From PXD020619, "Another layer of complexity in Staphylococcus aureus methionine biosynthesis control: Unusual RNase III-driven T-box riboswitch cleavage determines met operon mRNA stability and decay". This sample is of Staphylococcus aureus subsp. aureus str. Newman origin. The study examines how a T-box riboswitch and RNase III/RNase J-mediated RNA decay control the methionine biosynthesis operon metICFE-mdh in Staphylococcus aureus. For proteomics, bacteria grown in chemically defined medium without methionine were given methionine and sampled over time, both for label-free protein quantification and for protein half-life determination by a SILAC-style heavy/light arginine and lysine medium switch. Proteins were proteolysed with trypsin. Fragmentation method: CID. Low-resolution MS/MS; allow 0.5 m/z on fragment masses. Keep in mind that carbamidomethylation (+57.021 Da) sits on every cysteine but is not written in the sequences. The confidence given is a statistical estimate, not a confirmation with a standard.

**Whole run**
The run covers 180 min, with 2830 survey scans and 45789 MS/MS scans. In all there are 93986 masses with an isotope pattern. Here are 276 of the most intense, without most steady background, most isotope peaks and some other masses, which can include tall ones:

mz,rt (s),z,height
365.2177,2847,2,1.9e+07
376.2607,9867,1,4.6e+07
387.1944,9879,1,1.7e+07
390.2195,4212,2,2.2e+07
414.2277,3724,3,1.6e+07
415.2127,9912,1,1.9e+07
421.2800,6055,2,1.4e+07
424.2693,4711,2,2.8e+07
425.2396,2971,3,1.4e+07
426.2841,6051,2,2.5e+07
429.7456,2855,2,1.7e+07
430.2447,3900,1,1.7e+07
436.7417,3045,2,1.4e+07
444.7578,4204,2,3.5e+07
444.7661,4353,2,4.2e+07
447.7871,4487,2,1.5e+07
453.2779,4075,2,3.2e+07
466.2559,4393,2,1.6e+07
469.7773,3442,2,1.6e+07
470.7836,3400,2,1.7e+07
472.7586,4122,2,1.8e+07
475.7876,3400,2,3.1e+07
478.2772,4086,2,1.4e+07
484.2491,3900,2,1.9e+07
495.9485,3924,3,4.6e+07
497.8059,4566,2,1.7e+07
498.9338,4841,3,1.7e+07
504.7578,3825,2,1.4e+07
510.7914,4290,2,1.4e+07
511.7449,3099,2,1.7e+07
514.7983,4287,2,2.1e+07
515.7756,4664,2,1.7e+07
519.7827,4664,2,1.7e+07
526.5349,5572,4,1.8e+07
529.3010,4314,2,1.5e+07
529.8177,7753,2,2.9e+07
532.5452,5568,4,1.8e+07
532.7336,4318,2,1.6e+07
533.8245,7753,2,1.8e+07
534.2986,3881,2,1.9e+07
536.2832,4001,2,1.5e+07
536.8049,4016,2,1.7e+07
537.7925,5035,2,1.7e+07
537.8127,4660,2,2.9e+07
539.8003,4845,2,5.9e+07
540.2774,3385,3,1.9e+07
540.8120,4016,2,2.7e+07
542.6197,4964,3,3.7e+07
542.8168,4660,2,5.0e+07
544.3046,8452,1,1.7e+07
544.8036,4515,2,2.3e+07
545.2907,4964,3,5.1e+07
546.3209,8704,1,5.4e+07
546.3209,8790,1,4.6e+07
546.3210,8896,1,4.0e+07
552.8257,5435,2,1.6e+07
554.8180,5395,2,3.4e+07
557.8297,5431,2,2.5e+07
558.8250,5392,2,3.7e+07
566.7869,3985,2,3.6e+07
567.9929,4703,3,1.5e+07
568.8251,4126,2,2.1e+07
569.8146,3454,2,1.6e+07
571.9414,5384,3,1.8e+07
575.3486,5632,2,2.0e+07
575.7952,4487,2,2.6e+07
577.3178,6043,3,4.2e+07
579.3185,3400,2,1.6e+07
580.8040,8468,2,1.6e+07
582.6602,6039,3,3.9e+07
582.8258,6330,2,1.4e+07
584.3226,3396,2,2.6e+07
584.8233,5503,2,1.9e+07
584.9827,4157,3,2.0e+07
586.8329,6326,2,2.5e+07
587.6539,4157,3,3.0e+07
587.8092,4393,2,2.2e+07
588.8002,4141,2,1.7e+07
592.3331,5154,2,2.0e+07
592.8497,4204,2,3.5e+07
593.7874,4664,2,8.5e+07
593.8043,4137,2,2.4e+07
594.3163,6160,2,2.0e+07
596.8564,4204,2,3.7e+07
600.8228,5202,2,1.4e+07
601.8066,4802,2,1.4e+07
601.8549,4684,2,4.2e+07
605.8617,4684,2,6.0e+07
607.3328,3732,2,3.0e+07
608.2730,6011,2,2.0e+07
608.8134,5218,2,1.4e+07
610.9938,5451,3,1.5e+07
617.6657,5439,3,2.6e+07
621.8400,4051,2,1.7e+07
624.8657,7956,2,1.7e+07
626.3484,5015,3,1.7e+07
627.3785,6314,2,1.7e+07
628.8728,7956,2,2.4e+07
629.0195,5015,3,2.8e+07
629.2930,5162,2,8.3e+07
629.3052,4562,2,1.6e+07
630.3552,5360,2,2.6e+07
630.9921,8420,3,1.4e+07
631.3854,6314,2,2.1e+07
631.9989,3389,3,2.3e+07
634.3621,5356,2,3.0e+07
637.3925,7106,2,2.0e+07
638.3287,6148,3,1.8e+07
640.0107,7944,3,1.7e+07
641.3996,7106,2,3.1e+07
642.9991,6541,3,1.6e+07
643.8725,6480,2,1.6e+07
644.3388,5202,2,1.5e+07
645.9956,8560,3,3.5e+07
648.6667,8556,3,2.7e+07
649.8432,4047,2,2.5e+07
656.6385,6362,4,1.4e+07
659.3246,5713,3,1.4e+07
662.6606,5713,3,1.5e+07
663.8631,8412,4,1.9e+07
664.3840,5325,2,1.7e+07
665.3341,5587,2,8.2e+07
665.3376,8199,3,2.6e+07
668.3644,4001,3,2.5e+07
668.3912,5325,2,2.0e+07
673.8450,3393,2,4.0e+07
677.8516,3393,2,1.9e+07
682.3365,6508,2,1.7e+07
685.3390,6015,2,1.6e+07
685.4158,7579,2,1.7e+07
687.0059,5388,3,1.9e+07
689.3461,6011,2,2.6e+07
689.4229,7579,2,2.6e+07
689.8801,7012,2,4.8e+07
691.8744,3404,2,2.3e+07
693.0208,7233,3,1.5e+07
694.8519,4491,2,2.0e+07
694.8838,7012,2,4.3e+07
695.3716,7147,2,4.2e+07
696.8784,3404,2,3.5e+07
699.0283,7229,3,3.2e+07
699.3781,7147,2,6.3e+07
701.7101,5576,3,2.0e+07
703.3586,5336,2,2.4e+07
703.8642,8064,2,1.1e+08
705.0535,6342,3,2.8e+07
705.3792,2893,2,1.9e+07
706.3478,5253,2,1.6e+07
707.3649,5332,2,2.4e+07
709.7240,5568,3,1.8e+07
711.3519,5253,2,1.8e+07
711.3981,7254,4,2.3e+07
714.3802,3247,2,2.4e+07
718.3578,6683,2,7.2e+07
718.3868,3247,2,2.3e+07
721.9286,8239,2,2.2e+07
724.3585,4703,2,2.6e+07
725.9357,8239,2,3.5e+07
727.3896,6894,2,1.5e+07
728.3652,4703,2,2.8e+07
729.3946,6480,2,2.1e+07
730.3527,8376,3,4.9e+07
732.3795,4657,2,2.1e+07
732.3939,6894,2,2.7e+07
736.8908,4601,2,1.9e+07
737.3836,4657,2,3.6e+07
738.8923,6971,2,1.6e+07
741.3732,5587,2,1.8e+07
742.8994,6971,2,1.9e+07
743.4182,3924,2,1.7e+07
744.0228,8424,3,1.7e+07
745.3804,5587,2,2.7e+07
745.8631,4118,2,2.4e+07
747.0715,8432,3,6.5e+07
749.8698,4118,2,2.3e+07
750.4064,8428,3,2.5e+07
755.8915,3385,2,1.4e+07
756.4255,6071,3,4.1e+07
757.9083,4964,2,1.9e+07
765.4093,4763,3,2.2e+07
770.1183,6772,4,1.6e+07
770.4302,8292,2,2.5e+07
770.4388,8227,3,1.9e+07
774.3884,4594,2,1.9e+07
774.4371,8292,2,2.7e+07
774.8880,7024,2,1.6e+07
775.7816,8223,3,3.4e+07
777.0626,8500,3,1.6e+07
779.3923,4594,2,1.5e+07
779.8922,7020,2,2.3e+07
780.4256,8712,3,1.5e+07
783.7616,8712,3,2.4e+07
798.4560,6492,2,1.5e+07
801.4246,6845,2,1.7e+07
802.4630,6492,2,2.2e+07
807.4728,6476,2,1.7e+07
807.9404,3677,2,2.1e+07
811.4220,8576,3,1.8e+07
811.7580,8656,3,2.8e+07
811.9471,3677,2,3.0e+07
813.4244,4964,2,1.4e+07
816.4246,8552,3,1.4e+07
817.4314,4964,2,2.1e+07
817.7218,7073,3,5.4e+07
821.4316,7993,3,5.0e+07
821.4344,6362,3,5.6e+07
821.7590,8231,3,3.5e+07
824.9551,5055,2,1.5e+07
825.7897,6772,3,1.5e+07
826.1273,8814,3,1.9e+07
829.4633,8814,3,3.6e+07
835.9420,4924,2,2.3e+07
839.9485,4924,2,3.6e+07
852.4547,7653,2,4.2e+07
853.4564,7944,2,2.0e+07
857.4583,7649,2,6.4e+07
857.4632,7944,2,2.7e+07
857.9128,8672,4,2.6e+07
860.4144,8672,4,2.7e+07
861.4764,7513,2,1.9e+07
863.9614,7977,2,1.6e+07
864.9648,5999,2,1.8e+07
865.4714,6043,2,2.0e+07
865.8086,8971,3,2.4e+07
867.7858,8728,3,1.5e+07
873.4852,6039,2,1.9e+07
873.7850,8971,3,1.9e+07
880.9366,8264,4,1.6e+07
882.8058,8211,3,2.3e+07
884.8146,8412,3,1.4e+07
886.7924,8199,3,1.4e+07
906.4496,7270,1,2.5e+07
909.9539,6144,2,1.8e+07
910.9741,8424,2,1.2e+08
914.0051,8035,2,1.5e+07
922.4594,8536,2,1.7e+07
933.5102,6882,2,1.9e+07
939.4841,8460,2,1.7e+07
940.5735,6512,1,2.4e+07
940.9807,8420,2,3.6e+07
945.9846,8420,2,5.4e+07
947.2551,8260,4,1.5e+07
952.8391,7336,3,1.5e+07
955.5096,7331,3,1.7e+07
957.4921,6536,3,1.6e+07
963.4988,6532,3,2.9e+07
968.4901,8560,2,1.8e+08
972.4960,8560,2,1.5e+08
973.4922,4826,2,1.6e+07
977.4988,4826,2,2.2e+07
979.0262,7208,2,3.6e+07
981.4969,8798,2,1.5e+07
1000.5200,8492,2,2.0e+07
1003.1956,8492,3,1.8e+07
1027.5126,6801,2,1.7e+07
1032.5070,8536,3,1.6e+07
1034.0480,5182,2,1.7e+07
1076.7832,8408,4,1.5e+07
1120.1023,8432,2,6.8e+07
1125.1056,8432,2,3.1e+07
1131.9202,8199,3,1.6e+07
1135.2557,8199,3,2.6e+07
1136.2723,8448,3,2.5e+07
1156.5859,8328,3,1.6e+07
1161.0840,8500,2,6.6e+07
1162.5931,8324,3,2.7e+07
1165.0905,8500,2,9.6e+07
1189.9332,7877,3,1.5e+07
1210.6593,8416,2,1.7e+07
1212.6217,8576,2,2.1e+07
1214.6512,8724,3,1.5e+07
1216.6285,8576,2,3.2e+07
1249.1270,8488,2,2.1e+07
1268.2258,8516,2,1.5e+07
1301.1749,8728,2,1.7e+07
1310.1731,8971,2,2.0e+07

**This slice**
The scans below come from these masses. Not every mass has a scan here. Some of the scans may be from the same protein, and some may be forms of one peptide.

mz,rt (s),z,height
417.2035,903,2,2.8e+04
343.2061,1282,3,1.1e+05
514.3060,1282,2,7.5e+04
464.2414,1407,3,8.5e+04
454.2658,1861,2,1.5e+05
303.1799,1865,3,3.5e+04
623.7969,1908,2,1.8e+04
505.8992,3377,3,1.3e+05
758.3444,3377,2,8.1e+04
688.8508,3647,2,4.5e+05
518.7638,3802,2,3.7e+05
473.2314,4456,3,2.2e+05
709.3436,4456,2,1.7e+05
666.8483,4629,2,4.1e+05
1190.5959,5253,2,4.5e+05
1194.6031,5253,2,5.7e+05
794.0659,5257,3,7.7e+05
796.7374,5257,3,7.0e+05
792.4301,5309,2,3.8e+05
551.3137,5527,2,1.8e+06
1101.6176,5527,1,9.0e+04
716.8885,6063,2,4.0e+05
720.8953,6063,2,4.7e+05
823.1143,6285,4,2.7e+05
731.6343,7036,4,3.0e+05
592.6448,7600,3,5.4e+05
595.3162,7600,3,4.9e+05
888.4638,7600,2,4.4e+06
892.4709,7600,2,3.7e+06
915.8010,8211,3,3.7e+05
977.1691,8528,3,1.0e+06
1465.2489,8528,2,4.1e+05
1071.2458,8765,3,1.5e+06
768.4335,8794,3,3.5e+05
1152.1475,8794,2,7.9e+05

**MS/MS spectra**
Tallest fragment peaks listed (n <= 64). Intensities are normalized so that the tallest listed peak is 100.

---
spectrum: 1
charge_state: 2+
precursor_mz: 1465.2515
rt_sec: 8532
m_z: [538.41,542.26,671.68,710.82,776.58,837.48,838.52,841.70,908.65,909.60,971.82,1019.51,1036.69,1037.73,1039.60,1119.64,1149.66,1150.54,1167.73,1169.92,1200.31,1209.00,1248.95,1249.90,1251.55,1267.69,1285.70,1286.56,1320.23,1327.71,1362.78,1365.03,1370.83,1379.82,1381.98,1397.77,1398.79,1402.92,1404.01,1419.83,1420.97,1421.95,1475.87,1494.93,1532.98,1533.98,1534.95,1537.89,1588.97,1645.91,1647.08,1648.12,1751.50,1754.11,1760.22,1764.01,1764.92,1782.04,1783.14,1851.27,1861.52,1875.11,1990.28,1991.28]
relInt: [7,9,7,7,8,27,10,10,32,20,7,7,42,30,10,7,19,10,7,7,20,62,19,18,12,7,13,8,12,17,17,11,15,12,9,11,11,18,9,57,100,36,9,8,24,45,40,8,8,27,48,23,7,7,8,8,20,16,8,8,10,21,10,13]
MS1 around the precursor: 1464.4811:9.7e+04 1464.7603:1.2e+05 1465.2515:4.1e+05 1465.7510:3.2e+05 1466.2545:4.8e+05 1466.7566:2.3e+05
Candidate: ETGLNPSEIDEVIIGNVLQAGQGQNPAR[Label:13C(6)15N(4)]
Est. probability: 90%
Runners-up: none
Protein: Probable acetyl-CoA acyltransferase (SAV0354, Q99WM3)
Assignments: y14 1419.83 | y10 1036.69 | y9 908.65 | y10 isotope 1037.73 | y8 837.48 | y16 1645.91 | y15 1532.98 | y9 isotope 909.60 | y12 1248.95 | y11 1149.66 | y12 isotope 1249.90 | y13 1362.78 | b13-H2O 1379.82 | b13 1397.77 | b13 isotope 1398.79 | y11 isotope 1150.54 | b10-NH3 1039.60 | y8 isotope 838.52 | b17-NH3 1764.01 | b11-H2O 1167.73 | b12-NH3 1267.69 | y14++ 710.82 | y10-NH3 1019.51

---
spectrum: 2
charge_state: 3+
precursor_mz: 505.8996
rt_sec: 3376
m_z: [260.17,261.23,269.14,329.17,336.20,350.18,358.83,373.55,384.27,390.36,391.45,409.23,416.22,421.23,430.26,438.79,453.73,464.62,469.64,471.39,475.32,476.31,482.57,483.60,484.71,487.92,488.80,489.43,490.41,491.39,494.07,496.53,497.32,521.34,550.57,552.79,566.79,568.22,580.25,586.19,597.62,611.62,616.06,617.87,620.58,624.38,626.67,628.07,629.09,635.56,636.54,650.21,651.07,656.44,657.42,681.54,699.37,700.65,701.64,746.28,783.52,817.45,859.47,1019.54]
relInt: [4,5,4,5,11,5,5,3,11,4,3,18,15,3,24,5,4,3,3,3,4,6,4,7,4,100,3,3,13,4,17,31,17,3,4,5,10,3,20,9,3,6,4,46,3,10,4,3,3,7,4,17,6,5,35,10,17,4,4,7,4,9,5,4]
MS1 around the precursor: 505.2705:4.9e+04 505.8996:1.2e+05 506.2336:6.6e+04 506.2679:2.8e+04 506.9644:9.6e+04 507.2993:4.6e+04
Candidate: GVHYEICCIDNK[Label:13C(6)15N(2)]
Est. probability: 99%
Runners-up: none
Protein: Spermidine/putrescine import ATP-binding protein PotA (potA, Q99V03)
Assignments: y5 657.42 | b7++ 430.26 | y6++ 409.23 | y4 497.32 | b6 699.37 | y3 384.27 | b11++ 681.54 | b9++ 566.79 | b10++ 624.38 | y6 817.45 | b5 586.19 | b6++ 350.18 | b7 859.47 | y2 269.14 | b8 1019.54

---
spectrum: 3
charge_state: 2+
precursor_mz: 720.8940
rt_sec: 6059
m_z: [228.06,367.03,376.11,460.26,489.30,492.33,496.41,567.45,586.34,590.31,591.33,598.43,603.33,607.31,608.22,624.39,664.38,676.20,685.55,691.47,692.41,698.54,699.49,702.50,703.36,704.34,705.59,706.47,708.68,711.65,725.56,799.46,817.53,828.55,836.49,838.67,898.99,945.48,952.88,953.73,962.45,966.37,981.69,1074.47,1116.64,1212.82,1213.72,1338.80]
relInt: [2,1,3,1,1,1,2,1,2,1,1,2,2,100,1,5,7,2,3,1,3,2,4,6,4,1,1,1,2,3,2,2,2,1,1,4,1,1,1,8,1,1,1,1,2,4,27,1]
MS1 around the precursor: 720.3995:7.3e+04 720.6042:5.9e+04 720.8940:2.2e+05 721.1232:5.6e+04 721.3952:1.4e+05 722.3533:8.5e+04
Candidate: INPYDITGAEVLK[Label:13C(6)15N(2)]
Est. probability: 99%
Runners-up: none
Protein: Rqc2 homolog RqcH (rqcH, A0A0H3K7Q0)
Assignments: y11++ 607.31 | y11 1213.72 | y9 953.73 | y12++ 664.38 | y6 624.39 | y8 838.67 | b6-NH3 699.49 | b2 228.06 | b7 817.53

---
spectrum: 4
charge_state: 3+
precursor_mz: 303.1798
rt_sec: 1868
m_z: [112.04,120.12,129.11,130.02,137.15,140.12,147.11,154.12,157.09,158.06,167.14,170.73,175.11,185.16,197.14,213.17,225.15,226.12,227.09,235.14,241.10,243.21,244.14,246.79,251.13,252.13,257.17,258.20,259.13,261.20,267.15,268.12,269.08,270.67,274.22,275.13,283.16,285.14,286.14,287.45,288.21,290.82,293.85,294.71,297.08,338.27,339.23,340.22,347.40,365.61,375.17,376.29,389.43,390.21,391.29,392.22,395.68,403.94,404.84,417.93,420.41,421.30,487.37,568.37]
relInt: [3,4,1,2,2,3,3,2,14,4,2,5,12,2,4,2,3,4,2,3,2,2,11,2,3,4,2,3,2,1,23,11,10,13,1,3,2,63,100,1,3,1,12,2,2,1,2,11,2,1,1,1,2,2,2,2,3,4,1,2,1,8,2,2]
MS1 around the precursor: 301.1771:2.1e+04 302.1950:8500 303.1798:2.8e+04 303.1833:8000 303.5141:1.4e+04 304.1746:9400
Candidate: AHVIFGGAK[Label:13C(6)15N(2)]
Est. probability: 90%
Runners-up: none
Protein: Uncharacterized protein (NWMN_0677, A0A0H3K7H0)
Assignments: b5++ 285.14 | y5++ 244.14 | y4 340.22 | b4 421.30 | y4++ 170.73 | imm F 120.12 | y2 226.12 | y3 283.16

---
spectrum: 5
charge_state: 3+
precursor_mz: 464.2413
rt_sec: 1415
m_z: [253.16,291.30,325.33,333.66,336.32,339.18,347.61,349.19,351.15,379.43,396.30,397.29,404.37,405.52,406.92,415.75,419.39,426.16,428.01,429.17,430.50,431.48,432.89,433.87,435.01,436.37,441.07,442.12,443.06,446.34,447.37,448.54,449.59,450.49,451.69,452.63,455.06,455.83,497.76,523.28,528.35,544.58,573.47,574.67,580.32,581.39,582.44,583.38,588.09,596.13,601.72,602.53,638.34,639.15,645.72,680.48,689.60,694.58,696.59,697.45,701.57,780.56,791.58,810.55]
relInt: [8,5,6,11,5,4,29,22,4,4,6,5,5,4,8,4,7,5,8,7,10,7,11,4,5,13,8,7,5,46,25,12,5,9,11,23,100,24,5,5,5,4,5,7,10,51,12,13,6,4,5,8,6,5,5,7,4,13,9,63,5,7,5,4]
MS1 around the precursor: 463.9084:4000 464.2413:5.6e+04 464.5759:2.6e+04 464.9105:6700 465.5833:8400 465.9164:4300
Candidate: K[Label:13C(6)15N(2)]AQNMINDAQNK[Label:13C(6)15N(2)]
Est. probability: 98%
Runners-up: none
Protein: Lipid II:glycine glycyltransferase (femX, P0C1Q0)
Assignments: y6 697.45 | b5 581.39 | y6++ 349.19 | b6 694.58 | y5 583.38 | b5 isotope 582.44 | b4 or y4-H2O 450.49 | b3 336.32 | y9++ 528.35 | y7 810.55

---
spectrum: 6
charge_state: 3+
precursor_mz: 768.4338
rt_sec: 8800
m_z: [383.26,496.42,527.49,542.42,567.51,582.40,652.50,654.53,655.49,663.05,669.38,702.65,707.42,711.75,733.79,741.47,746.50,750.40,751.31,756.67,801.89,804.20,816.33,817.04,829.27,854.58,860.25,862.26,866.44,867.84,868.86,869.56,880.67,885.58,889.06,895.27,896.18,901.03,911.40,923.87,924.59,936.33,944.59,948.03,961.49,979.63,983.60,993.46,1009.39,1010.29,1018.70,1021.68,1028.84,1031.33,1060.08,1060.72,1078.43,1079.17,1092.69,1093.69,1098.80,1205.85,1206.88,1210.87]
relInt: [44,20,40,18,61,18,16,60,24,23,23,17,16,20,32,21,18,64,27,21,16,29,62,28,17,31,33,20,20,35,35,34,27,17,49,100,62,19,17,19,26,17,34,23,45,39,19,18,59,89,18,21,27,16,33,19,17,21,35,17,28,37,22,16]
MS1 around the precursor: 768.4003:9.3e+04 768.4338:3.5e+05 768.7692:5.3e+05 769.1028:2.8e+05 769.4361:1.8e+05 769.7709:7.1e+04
Candidate: AIVNEPEILLLDESLSALDLK[Label:13C(6)15N(2)]
Est. probability: 99%
Runners-up: none
Protein: Spermidine/putrescine import ATP-binding protein PotA (potA, Q99V03)
Assignments: y5 567.51 | y6 654.53 | y16++ 889.06 | b18++ 961.49 | y3 383.26 | b5 527.49 | b9 979.63 | b11 1205.85 | b10 1092.69 | b16-H2O++ 860.25 | y19++ 1060.08 | y8 854.58 | y10 1098.80 | y6 isotope 655.49 | y12++ 663.05 | b11 isotope 1206.88 | b8 866.44 | y4 496.42 | y9 983.60 | b19++ 1018.70 | b10 isotope 1093.69

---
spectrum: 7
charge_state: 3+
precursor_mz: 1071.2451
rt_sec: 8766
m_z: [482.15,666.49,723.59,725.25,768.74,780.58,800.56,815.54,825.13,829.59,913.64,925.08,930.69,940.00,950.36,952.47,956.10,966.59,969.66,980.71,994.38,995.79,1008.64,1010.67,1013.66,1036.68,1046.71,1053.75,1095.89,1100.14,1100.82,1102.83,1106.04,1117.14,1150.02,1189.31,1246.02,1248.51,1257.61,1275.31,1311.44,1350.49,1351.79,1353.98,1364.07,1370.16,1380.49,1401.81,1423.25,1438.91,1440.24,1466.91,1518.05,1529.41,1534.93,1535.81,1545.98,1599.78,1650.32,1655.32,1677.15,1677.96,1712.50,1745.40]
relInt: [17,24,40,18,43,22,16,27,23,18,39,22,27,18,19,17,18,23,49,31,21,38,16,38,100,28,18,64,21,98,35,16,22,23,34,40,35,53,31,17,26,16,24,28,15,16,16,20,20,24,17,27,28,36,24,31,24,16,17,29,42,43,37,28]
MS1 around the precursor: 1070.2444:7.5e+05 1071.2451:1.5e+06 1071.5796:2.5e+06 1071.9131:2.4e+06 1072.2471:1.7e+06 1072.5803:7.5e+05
Candidate: ITQGTEGLNVPNEPIIPFIIGDGIGPDIWK[Label:13C(6)15N(2)]
Est. probability: 90%
Runners-up: none
Protein: Isocitrate dehydrogenase [NADP] (icd, P65099)
Assignments: b10 1013.66 | y20++ 1100.14 | y14++ 768.74 | b16 isotope 1677.96 | b16 1677.15 | y6 723.59 | b29++ 1529.41 | y21++ 1150.02 | y14 1535.81 | b13 1353.98 | y14-H2O 1518.05 | y13 1438.91 | b15-H2O 1545.98 | y5 666.49 | y15++ 825.13 | b8 800.56 | b21++ 1102.83 | y9 1008.64

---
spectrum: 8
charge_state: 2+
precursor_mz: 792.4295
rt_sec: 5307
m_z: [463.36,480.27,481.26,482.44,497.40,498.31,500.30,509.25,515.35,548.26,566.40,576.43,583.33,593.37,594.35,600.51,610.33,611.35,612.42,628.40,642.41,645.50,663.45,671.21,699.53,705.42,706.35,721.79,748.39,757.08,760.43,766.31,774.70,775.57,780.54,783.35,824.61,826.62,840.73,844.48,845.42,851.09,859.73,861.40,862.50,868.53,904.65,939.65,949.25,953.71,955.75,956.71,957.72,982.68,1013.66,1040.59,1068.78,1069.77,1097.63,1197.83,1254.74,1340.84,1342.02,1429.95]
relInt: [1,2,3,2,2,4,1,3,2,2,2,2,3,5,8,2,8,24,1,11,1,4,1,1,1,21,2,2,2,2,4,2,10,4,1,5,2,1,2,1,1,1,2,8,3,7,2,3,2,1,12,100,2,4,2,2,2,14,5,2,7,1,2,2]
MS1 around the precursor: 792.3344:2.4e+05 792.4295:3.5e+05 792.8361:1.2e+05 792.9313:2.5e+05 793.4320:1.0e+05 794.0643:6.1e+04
Candidate: AGNSGQIPVDYTLIK[Label:13C(6)15N(2)]
Est. probability: 99%
Runners-up: none
Protein: Rqc2 homolog RqcH (rqcH, A0A0H3K7Q0)
Assignments: y8 956.71 | b7-NH3 611.35 | y9 1069.77 | b7 628.40 | b7-H2O 610.33 | y11 1254.74 | b6-NH3 498.31 | y5 645.50 | y6 760.43 | y10 1197.83 | b6-H2O 497.40 | b6 515.35 | a7 600.51 | y8 isotope 957.72 | b7-NH3 isotope 612.42

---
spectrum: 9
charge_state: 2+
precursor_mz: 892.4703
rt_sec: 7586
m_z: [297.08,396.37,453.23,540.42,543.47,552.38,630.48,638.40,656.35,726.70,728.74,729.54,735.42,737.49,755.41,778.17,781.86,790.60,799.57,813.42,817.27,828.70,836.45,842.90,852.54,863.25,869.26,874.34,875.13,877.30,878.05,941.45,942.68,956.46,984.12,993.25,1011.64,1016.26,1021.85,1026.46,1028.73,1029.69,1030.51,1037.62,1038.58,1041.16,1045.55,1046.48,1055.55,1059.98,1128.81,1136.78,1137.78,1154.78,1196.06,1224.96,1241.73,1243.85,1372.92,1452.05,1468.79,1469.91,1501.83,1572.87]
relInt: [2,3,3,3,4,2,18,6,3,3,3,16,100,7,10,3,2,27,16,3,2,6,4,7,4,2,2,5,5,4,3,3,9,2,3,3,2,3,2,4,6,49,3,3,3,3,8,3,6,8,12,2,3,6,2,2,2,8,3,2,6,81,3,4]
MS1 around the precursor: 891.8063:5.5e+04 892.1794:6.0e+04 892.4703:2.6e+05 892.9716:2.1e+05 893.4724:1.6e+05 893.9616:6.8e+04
Candidate: VSQPEDVSNVVSFLAGK[Label:13C(6)15N(2)]
Est. probability: 99%
Runners-up: none
Protein: Diacetyl reductase [(S)-acetoin forming] (butA, P66775)
Assignments: y14++ 735.42 | y14 1469.91 | y10 1029.69 | y15-H2O++ 790.60 | y6 630.48 | y15++ 799.57 | y7 729.54 | y11 1128.81 | b7 755.41 | y9 942.68 | y12 1243.85 | b7-H2O 737.49 | b10 1055.55 | b6-H2O 638.40 | y8 828.70 | b11 1154.78 | y5 543.47 | b15 1572.87 | y13 1372.92 | y4 396.37 | b6 656.35 | b10-NH3 1038.58 | b14 1501.83 | y10 isotope 1030.51 | b10-H2O 1037.62 | b11-NH3 1137.78 | b9 956.46 | y10-H2O 1011.64 | b12 1241.73 | b11-H2O 1136.78

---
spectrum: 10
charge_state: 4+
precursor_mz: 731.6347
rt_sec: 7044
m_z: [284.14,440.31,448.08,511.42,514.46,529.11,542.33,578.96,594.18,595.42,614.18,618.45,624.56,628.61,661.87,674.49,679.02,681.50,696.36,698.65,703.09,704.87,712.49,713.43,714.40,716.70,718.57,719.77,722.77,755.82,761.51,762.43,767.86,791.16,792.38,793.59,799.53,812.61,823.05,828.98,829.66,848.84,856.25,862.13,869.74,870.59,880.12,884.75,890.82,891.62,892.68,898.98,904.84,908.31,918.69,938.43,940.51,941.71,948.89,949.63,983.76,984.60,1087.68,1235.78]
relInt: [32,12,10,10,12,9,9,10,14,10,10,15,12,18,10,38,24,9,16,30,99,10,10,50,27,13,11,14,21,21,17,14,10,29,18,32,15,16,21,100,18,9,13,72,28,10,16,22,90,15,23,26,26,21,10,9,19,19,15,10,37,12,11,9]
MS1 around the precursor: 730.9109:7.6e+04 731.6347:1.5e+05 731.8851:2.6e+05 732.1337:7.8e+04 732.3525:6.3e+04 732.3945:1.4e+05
Candidate: DPQVISHLHEAIDK[Label:13C(6)15N(2)]GTSFGASTLLENK[Label:13C(6)15N(2)]
Est. probability: 99%
Runners-up: none
Protein: Glutamate-1-semialdehyde 2,1-aminomutase 1 (hemL1, A6QHK1)
Assignments: y23+++ 828.98 | y24+++ 862.13 | b18-H2O++ 983.76 | y19+++ 679.02 | y17++ 884.75 | y9 940.51 | y7 812.61 | y18++ 948.89 | y20+++ 716.70 | b4 440.31 | b9++ 514.46 | y5 624.56 | y10 1087.68 | y4 511.42 | b10++ 578.96 | y16++ 848.84

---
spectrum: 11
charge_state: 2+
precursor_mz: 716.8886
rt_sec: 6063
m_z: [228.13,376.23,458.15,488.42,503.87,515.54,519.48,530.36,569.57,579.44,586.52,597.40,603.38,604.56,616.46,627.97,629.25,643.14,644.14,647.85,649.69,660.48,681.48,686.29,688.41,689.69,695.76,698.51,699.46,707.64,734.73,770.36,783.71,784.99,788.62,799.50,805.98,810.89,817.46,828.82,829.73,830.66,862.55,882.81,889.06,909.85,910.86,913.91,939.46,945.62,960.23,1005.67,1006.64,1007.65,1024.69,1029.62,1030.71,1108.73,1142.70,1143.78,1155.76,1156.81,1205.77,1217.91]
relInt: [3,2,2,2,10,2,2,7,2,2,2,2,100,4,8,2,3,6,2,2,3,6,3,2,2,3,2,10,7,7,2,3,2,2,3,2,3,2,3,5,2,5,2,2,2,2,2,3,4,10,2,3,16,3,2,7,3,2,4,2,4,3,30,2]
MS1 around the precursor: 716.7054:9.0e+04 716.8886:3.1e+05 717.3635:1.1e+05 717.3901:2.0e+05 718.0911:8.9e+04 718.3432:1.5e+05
Relative to scan 3, the neutral mass is about 8.01 Da lighter. Shared peaks include that scan's b2 and b7. Shifted by that mass, divided by the ion's charge: scan 3's y6 to 616.46, y8 to 830.66, y9 to 945.62, y11 to 1205.77, y12++ to 660.48.
Candidate: INPYDITGAEVLK
Est. probability: 99%
Runners-up: none
Protein: Rqc2 homolog RqcH (rqcH, A0A0H3K7Q0)
Assignments: b5 603.38 | y11 1205.77 | y9 945.62 | b6-H2O 698.51 | y6 616.46 | y12++ 660.48 | y8 830.66 | b11-H2O 1155.76 | b5 isotope 604.56 | b7 817.46 | b11-H2O isotope 1156.81 | b2 228.13 | a6 688.41 | b7-H2O 799.50

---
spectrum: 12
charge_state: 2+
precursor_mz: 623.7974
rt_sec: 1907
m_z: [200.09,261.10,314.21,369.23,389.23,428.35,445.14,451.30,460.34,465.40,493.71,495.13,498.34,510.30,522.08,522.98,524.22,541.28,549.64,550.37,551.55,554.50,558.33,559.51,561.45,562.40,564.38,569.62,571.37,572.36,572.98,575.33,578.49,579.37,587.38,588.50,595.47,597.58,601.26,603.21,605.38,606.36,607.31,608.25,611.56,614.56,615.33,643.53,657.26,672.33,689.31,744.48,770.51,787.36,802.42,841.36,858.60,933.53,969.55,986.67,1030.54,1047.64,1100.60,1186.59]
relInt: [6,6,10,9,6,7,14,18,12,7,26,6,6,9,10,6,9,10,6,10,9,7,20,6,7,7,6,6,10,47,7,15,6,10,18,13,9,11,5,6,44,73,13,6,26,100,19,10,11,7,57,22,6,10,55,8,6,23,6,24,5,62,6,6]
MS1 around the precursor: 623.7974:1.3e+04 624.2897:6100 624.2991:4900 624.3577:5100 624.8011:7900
Candidate: AQNMINDAQNK
Est. probability: 99%
Runners-up: none
Protein: Lipid II:glycine glycyltransferase (femX, P0C1Q0)
Assignments: p-H2O++ 614.56 | y9 1047.64 | y6 689.31 | y7 802.42 | y8 933.53 | b5 558.33 | y5 575.33 | b4 445.14 | y4 460.34 | b3 314.21 | b5-NH3 541.28 | y10-H2O++ 579.37 | b7 787.36 | y9++ 524.22 | b8-NH3 841.36 | b4-NH3 428.35 | y2 261.10 | b10 1100.60 | y3 389.23 | b2 200.09 | b5 isotope 559.51 | b9-NH3 969.55 | b7-NH3 770.51 | y9-NH3 1030.54

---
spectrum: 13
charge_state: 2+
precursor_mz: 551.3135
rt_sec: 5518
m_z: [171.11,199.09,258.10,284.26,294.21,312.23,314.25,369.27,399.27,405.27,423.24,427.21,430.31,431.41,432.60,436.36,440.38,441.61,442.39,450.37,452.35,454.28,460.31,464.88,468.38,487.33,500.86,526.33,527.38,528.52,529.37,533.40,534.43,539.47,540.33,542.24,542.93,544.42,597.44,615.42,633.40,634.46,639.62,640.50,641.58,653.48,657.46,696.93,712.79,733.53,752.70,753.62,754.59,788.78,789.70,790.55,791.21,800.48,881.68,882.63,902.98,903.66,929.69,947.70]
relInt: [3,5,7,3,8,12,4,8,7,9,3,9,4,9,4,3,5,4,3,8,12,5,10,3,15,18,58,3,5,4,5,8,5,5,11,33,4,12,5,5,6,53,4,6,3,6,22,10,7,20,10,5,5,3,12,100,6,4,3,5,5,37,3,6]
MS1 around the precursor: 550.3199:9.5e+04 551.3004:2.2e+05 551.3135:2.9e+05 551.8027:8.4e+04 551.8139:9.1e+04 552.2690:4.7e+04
Candidate: TPIGVFGGAFK[Label:13C(6)15N(2)]
Est. probability: 99%
Runners-up: none
Protein: Probable acetyl-CoA acyltransferase (SAV0354, Q99WM3)
Assignments: y8 790.55 | y10++ 500.86 | y6 634.46 | y9 903.66 | p-H2O++ 542.24 | y7 733.53 | y5 487.33 | b5 468.38 | y9++ 452.35 | b3 312.23 | b3-H2O 294.21 | b4 369.27 | b5-H2O 450.37 | b10 947.70 | b6-H2O 597.44 | b6 615.42 | a5 440.38 | b9 800.48 | y4 430.31 | a2 171.11

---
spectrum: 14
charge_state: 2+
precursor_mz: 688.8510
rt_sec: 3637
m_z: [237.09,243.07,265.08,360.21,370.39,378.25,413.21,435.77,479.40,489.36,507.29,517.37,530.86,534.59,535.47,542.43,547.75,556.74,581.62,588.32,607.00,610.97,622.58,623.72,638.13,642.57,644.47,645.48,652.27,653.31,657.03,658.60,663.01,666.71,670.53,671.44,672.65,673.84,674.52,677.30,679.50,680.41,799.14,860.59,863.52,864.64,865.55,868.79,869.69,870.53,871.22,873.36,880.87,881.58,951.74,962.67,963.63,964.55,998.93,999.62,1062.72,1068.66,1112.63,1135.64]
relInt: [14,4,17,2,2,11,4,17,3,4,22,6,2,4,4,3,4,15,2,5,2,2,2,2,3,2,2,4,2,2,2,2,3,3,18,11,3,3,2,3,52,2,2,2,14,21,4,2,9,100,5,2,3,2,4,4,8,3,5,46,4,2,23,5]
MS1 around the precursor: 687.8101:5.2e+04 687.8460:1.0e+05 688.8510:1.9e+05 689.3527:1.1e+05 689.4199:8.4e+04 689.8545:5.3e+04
Candidate: TYIEPQQFQSK[Label:13C(6)15N(2)]
Est. probability: 99%
Runners-up: none
Protein: Ribonuclease BN (NWMN_1821, A0A0H3K978)
Assignments: y7 870.53 | p-H2O++ 679.50 | y8 999.62 | y9 1112.63 | b4 507.29 | y7++ 435.77 | b2 265.08 | y9++ 556.74 | a2 237.09 | b3 378.25 | y4 517.37 | b9 1135.64 | b4-H2O 489.36 | y5 645.48 | a4 479.40 | b3-H2O 360.21 | y3 370.39

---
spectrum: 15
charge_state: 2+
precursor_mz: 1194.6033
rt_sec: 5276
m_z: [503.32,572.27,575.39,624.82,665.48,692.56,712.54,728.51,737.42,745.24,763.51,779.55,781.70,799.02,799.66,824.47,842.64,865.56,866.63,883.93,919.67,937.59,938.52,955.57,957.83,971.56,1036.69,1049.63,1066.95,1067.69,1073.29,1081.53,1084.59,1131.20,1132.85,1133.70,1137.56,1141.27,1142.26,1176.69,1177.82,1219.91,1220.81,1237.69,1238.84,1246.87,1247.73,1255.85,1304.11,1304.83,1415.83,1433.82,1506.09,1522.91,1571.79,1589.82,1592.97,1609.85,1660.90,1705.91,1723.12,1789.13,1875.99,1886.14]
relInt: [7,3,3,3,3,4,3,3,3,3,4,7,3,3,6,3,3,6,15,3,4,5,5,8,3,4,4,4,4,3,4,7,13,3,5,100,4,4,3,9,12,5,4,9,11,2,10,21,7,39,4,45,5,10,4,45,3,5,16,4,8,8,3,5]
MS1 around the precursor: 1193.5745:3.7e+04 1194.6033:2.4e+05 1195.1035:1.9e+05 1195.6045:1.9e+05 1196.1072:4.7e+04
Candidate: IINATSQAGVEGNPGLSLYCSTK[Label:13C(6)15N(2)]
Est. probability: 99%
Runners-up: none
Protein: Diacetyl reductase [(S)-acetoin forming] (butA, P66775)
Assignments: y10 1133.70 | y13 1433.82 | y15 1589.82 | y12 1304.83 | b13 1255.85 | y16 1660.90 | y7 866.63 | b11 1084.59 | b13-NH3 1238.84 | y11 1247.73 | b16 1522.91 | b13-H2O 1237.69 | b18 1723.12 | y17 1789.13 | b10 955.57 | y4 503.32 | y6 779.55 | b8 799.66 | b17 1609.85 | b10-H2O 937.59 | b19 1886.14 | y9 1036.69 | y13-H2O 1415.83 | y15-H2O 1571.79 | b18-NH3 1705.91 | b11-NH3 1067.69 | y18 1875.99 | b17-NH3 1592.97 | b7 728.51 | b8-H2O 781.70

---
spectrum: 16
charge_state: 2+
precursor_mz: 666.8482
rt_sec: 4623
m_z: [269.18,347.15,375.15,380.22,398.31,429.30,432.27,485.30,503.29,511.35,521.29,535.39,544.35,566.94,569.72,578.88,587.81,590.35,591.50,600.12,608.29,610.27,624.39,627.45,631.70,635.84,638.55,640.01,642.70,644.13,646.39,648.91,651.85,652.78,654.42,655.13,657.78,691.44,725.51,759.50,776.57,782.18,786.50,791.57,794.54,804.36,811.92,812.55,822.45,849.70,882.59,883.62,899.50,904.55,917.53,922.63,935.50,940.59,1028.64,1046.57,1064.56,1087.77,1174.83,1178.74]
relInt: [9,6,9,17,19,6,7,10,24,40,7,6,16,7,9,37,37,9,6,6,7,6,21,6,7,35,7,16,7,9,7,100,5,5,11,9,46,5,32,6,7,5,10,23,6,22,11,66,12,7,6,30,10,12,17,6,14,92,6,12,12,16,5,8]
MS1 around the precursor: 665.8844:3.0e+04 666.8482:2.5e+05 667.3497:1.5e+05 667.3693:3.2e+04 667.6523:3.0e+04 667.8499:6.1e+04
Compared with scan 10, the neutral mass is about 1590.83 Da lighter. Shared peaks include that scan's y4, y5, y7, y9 and y10.
Candidate: GTSFGASTLLENK[Label:13C(6)15N(2)]
Est. probability: 99%
Runners-up: none
Protein: Glutamate-1-semialdehyde 2,1-aminomutase 1 (hemL1, A6QHK1)
Assignments: y9 940.59 | y7 812.55 | p-H2O++ 657.78 | y4 511.35 | y11-H2O++ 578.88 | y11++ 587.81 | y6 725.51 | y8 883.62 | b6-H2O 503.29 | b9-H2O 804.36 | y5 624.39 | y3 398.31 | b10-H2O 917.53 | y3-H2O 380.22 | y10++ 544.35 | y10 1087.77 | b10 935.50 | b9 822.45 | b11 1064.56 | b11-H2O 1046.57 | b7-H2O 590.35 | b4-H2O 375.15 | y2 269.18 | b12 1178.74 | y12++ 638.55 | b6 521.29 | b5-H2O 432.27 | b7 608.29 | y10-H2O++ 535.39 | y9-H2O 922.63 | b8-H2O 691.44

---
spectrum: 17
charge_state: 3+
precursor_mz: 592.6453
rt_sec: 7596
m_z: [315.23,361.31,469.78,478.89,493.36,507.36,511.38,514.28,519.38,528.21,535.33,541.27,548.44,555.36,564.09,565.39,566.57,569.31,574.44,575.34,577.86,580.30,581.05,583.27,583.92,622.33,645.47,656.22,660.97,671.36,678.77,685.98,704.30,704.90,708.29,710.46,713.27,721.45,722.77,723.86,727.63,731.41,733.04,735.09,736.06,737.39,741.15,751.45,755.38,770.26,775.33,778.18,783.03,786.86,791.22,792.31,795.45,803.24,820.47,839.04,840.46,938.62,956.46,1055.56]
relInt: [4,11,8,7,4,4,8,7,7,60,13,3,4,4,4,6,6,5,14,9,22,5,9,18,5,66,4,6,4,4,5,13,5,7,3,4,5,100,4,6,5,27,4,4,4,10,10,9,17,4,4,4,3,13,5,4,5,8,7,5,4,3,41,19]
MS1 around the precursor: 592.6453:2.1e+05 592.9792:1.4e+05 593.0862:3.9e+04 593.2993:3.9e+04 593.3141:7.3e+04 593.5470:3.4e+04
Compared with scan 9, the neutral mass is about 8.01 Da lighter. Recurring here: that scan's b6, b7, b9 and b10. Shifted by that mass, divided by the ion's charge: that scan's y5 to 535.33, y6 to 622.33, y7 to 721.45, y8 to 820.47, y14++ to 731.41.
Candidate: VSQPEDVSNVVSFLAGK
Est. probability: 99%
Runners-up: none
Protein: Diacetyl reductase [(S)-acetoin forming] (butA, P66775)
Assignments: y7 721.45 | y6 622.33 | b10++ 528.21 | b9 956.46 | y14++ 731.41 | b11++ 577.86 | b10 1055.56 | b7 755.38 | b13-H2O++ 685.98 | y5 535.33 | y7++ 361.31 | b7-H2O 737.39 | b14++ 751.45 | b9-H2O++ 469.78 | y10++ 511.38 | y8 820.47 | b6 656.22 | y15++ 795.45 | y16++ 839.04 | b3 315.23 | b5 541.27

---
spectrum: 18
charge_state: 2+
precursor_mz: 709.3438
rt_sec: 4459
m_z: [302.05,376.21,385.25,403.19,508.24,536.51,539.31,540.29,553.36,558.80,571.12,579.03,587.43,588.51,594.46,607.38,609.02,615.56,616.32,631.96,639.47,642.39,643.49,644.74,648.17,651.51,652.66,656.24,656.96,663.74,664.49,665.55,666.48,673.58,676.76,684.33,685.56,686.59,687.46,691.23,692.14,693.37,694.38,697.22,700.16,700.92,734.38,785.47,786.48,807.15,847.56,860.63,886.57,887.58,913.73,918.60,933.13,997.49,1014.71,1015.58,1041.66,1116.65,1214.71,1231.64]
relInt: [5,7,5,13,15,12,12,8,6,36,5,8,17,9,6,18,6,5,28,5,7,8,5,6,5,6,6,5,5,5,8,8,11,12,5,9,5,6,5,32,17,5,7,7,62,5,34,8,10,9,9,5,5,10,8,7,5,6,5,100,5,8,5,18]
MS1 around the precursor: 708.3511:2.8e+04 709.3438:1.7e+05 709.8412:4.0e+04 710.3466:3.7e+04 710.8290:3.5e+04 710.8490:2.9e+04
Candidate: SVDTPAIFMDHGK
Est. probability: 99%
Runners-up: none
Protein: Glutamate-1-semialdehyde 2,1-aminomutase 1 (hemL1, A6QHK1)
Assignments: y9 1015.58 | p-H2O++ 700.16 | y10++ 558.80 | y6 734.38 | y11++ 616.32 | y11-H2O++ 607.38 | y11 1231.64 | y5 587.43 | y9++ 508.24 | b4 403.19 | b7 684.33 | y7 847.56 | y10 1116.65 | y8 918.60 | y9-H2O 997.49 | b6-H2O 553.36 | b3 302.05 | b4-H2O 385.25

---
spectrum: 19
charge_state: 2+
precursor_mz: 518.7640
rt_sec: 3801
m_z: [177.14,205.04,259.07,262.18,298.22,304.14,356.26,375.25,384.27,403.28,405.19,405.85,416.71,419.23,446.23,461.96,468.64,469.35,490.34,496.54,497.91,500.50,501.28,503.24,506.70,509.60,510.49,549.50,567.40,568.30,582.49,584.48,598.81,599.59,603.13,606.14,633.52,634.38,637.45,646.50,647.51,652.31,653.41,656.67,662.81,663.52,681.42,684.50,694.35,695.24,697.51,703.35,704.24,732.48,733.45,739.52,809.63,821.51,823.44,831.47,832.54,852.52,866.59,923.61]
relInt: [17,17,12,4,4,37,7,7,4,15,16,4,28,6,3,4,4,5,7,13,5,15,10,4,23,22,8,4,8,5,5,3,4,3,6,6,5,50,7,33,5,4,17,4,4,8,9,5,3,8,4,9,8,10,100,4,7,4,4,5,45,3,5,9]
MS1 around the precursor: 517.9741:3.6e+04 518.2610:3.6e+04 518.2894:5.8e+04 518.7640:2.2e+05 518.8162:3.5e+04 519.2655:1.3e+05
Candidate: GFVVDYSNK[Label:13C(6)15N(2)]
Est. probability: 99%
Runners-up: none
Protein: Lipid II:glycine glycyltransferase (femX, P0C1Q0)
Assignments: y6 733.45 | y5 634.38 | y7 832.54 | b3 304.14 | y7++ 416.71 | p-H2O++ 509.60 | a2 177.14 | b2 205.04 | a6 653.41 | b4 403.28 | b6 681.42 | y3 356.26

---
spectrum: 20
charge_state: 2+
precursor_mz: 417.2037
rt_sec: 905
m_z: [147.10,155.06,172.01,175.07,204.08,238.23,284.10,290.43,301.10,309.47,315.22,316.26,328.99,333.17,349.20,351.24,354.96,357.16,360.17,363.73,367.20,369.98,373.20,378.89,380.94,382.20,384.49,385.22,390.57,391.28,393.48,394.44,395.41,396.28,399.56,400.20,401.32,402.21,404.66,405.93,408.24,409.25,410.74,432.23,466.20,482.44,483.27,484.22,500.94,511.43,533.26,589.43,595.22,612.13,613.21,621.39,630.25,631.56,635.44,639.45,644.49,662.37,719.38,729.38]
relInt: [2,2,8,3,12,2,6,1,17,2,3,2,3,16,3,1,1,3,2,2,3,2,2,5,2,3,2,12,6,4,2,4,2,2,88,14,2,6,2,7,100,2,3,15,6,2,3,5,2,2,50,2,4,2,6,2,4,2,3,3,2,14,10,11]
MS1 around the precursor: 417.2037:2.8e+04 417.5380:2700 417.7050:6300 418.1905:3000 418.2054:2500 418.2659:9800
Candidate: NGETVEGK
Est. probability: 99%
Runners-up: none
Protein: Uncharacterized protein (NWMN_0677, A0A0H3K7H0)
Assignments: p-H2O++ 408.24 | y5 533.26 | b3 301.10 | y3 333.17 | y4 432.23 | y6 662.37 | b4-NH3 385.22 | y2 204.08 | y7 719.38 | b2 172.01 | b4 402.21 | b3-NH3 284.10 | b6-NH3 613.21 | b5-NH3 484.22 | b6 630.25 | b5-H2O 483.27 | y3-H2O 315.22 | b2-NH3 155.06

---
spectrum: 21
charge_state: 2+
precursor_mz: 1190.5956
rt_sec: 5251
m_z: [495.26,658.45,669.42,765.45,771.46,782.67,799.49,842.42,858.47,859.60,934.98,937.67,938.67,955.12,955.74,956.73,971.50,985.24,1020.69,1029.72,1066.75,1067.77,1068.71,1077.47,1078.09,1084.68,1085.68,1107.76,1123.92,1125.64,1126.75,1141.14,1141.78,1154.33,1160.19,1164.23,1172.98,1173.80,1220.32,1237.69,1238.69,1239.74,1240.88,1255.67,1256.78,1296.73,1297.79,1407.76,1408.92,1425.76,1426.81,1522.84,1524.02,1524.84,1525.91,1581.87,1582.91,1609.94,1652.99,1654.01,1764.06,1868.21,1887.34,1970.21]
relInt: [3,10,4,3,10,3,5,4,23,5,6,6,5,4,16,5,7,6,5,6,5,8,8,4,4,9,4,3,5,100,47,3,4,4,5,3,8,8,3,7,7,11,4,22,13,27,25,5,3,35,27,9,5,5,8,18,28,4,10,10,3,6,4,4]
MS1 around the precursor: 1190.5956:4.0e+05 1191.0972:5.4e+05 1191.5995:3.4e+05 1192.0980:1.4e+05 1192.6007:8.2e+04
Relative to scan 15, the neutral mass is about 8.02 Da lighter. Recurring here: scan 15's b8, b10, b11, b13, b16 and b17. Moved by the same mass: scan 15's y4 to 495.26, y6 to 771.46, y7 to 858.47, y10 to 1125.64, y11 to 1239.74.
Candidate: IINATSQAGVEGNPGLSLYCSTK
Est. probability: 99%
Runners-up: none
Protein: Diacetyl reductase [(S)-acetoin forming] (butA, P66775)
Assignments: y10 1125.64 | y10 isotope 1126.75 | y13 1425.76 | y12 1296.73 | y13 isotope 1426.81 | y12 isotope 1297.79 | y7 858.47 | b13 1255.67 | y15 1581.87 | b10 955.74 | b13 isotope 1256.78 | y11 1239.74 | y6 771.46 | y16 isotope 1654.01 | y5 658.45 | y16 1652.99 | b16 1522.84 | b11 1084.68 | y21-H2O++ 1068.71 | b11-NH3 1067.77 | b13-H2O 1237.69 | y8 971.50 | b10-H2O 937.67 | y19++ 985.24 | b10 isotope 956.73 | y20++ 1020.69 | y13-H2O 1407.76 | b16 isotope 1524.02 | b11-H2O 1066.75 | y7 isotope 859.60 | b8 799.49 | y11 isotope 1240.88 | b12 1141.78 | b11 isotope 1085.68 | b17 1609.94 | y4 495.26 | y10-H2O 1107.76 | y13-H2O isotope 1408.92

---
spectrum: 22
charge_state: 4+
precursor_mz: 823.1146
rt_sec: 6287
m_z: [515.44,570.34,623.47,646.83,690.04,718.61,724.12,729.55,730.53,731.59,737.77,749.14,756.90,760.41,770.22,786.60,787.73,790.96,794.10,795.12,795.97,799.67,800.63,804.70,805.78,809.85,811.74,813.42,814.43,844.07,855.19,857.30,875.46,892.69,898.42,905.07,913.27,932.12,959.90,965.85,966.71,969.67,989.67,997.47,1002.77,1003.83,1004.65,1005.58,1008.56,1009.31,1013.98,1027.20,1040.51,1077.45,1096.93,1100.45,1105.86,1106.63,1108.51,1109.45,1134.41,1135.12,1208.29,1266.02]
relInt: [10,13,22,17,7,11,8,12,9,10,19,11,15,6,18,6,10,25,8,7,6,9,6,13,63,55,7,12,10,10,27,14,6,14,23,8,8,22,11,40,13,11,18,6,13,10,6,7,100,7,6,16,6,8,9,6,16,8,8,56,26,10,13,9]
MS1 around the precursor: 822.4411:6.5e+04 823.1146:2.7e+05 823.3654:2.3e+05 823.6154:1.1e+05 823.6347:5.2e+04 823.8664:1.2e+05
Candidate: EHGATTYDFGGTDNDPDK[Label:13C(6)15N(2)]DSEHYGLWAFK[Label:13C(6)15N(2)]
Est. probability: 99%
Runners-up: none
Protein: Lipid II:glycine glycyltransferase (femX, P0C1Q0)
Assignments: y27+++ 1008.56 | y21+++ 805.78 | b18++ or y25+++ 965.85 | y14++ 855.19 | y20++ 1134.41 | y10++ 623.47 | y26+++ 989.67 | y16+++ 646.83 | y19++ 1105.86 | y17++ 1027.20 | y20+++ 756.90 | b8-H2O 857.30 | y21++ 1208.29 | y6 729.55 | y16++ 969.67 | y8++ 515.44 | y22++ 1266.02 | y18++ 1077.45 | a11 1108.51 | b7 760.41 | b19-H2O++ 1013.98

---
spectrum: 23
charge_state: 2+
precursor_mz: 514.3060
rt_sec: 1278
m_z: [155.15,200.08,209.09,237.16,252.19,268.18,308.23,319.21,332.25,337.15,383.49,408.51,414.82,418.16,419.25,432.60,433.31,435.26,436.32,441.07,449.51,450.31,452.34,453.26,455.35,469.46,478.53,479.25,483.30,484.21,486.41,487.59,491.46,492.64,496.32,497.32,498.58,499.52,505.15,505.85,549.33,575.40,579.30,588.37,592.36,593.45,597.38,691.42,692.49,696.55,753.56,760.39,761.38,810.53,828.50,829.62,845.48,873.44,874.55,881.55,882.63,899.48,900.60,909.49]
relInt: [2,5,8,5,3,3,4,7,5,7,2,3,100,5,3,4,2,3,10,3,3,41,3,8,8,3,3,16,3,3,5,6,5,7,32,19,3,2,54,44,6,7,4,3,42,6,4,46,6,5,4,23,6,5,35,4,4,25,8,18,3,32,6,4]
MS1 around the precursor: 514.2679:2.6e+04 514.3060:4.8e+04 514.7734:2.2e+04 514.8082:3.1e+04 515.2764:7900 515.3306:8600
Candidate: KAHVIFGGAK
Est. probability: 99%
Runners-up: none
Protein: Uncharacterized protein (NWMN_0677, A0A0H3K7H0)
Assignments: y8++ 414.82 | p-H2O++ 505.15 | y7 691.42 | y6 592.36 | y9++ 450.31 | y8 828.50 | y9 899.48 | b9 881.55 | y5 479.25 | b4 436.32 | b3 337.15 | b3-H2O 319.21 | y6-NH3 575.40 | b5 549.33 | y9 isotope 900.60 | y6 isotope 593.45 | y7 isotope 692.49 | y4 332.25 | b6 696.55 | b4-H2O 418.16 | y8 isotope 829.62 | b7 753.56 | b9 isotope 882.63

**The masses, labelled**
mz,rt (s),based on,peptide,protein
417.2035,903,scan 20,NGETVEGK,Uncharacterized protein (A0A0H3K7H0)
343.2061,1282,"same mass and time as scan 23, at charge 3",KAHVIFGGAK,Uncharacterized protein (A0A0H3K7H0)
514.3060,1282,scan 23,KAHVIFGGAK,Uncharacterized protein (A0A0H3K7H0)
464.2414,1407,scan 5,K[Label:13C(6)15N(2)]AQNMINDAQNK[Label:13C(6)15N(2)],femX
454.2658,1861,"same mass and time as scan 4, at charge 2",AHVIFGGAK[Label:13C(6)15N(2)],Uncharacterized protein (A0A0H3K7H0)
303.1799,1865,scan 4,AHVIFGGAK[Label:13C(6)15N(2)],Uncharacterized protein (A0A0H3K7H0)
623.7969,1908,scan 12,AQNMINDAQNK,femX
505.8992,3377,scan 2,GVHYEICCIDNK[Label:13C(6)15N(2)],potA
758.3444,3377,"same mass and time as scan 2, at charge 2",GVHYEICCIDNK[Label:13C(6)15N(2)],potA
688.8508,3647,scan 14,TYIEPQQFQSK[Label:13C(6)15N(2)],Ribonuclease BN (A0A0H3K978)
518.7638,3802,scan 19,GFVVDYSNK[Label:13C(6)15N(2)],femX
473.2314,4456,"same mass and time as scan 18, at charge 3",SVDTPAIFMDHGK,hemL1
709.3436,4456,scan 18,SVDTPAIFMDHGK,hemL1
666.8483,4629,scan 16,GTSFGASTLLENK[Label:13C(6)15N(2)],hemL1
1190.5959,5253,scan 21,IINATSQAGVEGNPGLSLYCSTK,butA
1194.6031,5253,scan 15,IINATSQAGVEGNPGLSLYCSTK[Label:13C(6)15N(2)],butA
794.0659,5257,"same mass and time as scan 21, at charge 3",IINATSQAGVEGNPGLSLYCSTK,butA
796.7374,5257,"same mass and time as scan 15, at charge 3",IINATSQAGVEGNPGLSLYCSTK[Label:13C(6)15N(2)],butA
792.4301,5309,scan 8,AGNSGQIPVDYTLIK[Label:13C(6)15N(2)],rqcH
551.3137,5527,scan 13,TPIGVFGGAFK[Label:13C(6)15N(2)],SAV0354
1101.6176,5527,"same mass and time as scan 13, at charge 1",TPIGVFGGAFK[Label:13C(6)15N(2)],SAV0354
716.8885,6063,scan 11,INPYDITGAEVLK,rqcH
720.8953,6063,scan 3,INPYDITGAEVLK[Label:13C(6)15N(2)],rqcH
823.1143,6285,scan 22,EHGATTYDFGGTDNDPDK[Label:13C(6)15N(2)]DSEHYGLWAFK[Label:13C(6)15N(2)],femX
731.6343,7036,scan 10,DPQVISHLHEAIDK[Label:13C(6)15N(2)]GTSFGASTLLENK[Label:13C(6)15N(2)],hemL1
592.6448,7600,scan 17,VSQPEDVSNVVSFLAGK,butA
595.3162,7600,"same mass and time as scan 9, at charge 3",VSQPEDVSNVVSFLAGK[Label:13C(6)15N(2)],butA
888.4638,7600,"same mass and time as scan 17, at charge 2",VSQPEDVSNVVSFLAGK,butA
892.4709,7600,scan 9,VSQPEDVSNVVSFLAGK[Label:13C(6)15N(2)],butA
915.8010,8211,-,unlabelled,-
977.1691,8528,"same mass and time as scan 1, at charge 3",ETGLNPSEIDEVIIGNVLQAGQGQNPAR[Label:13C(6)15N(4)],SAV0354
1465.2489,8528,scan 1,ETGLNPSEIDEVIIGNVLQAGQGQNPAR[Label:13C(6)15N(4)],SAV0354
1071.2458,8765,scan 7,ITQGTEGLNVPNEPIIPFIIGDGIGPDIWK[Label:13C(6)15N(2)],icd
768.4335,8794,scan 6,AIVNEPEILLLDESLSALDLK[Label:13C(6)15N(2)],potA
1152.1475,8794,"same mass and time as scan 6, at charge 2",AIVNEPEILLLDESLSALDLK[Label:13C(6)15N(2)],potA

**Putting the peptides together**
- Scans 1 and 13: 2 peptides of Probable acetyl-CoA acyltransferase (SAV0354, Q99WM3). These scans cover residues 12-22 and 40-67 of its 393 residues.
- Scans 2 and 6: 2 peptides of Spermidine/putrescine import ATP-binding protein PotA (potA, Q99V03). These scans cover residues 148-168 and 301-312 of its 364 residues.
- Scans 3, 8 and 11: 2 peptides of Rqc2 homolog RqcH (rqcH, A0A0H3K7Q0). These scans cover residues 169-181 and 515-529 of its 565 residues.
- Scans 4, 20 and 23: 3 peptides of Uncharacterized protein (NWMN_0677, A0A0H3K7H0). These scans cover residues 60-67 and 135-144 of its 146 residues.
- Scans 5, 12, 19 and 22: 4 peptides of Lipid II:glycine glycyltransferase (femX, P0C1Q0). These scans cover residues 75-83, 269-280 and 346-374 of its 421 residues.
- Scans 9, 15, 17 and 21: 2 peptides of Diacetyl reductase [(S)-acetoin forming] (butA, P66775). These scans cover residues 136-158 and 223-239 of its 258 residues.
- Scans 10, 16 and 18: 3 peptides of Glutamate-1-semialdehyde 2,1-aminomutase 1 (hemL1, A6QHK1). These scans cover residues 30-42 and 70-96 of its 428 residues.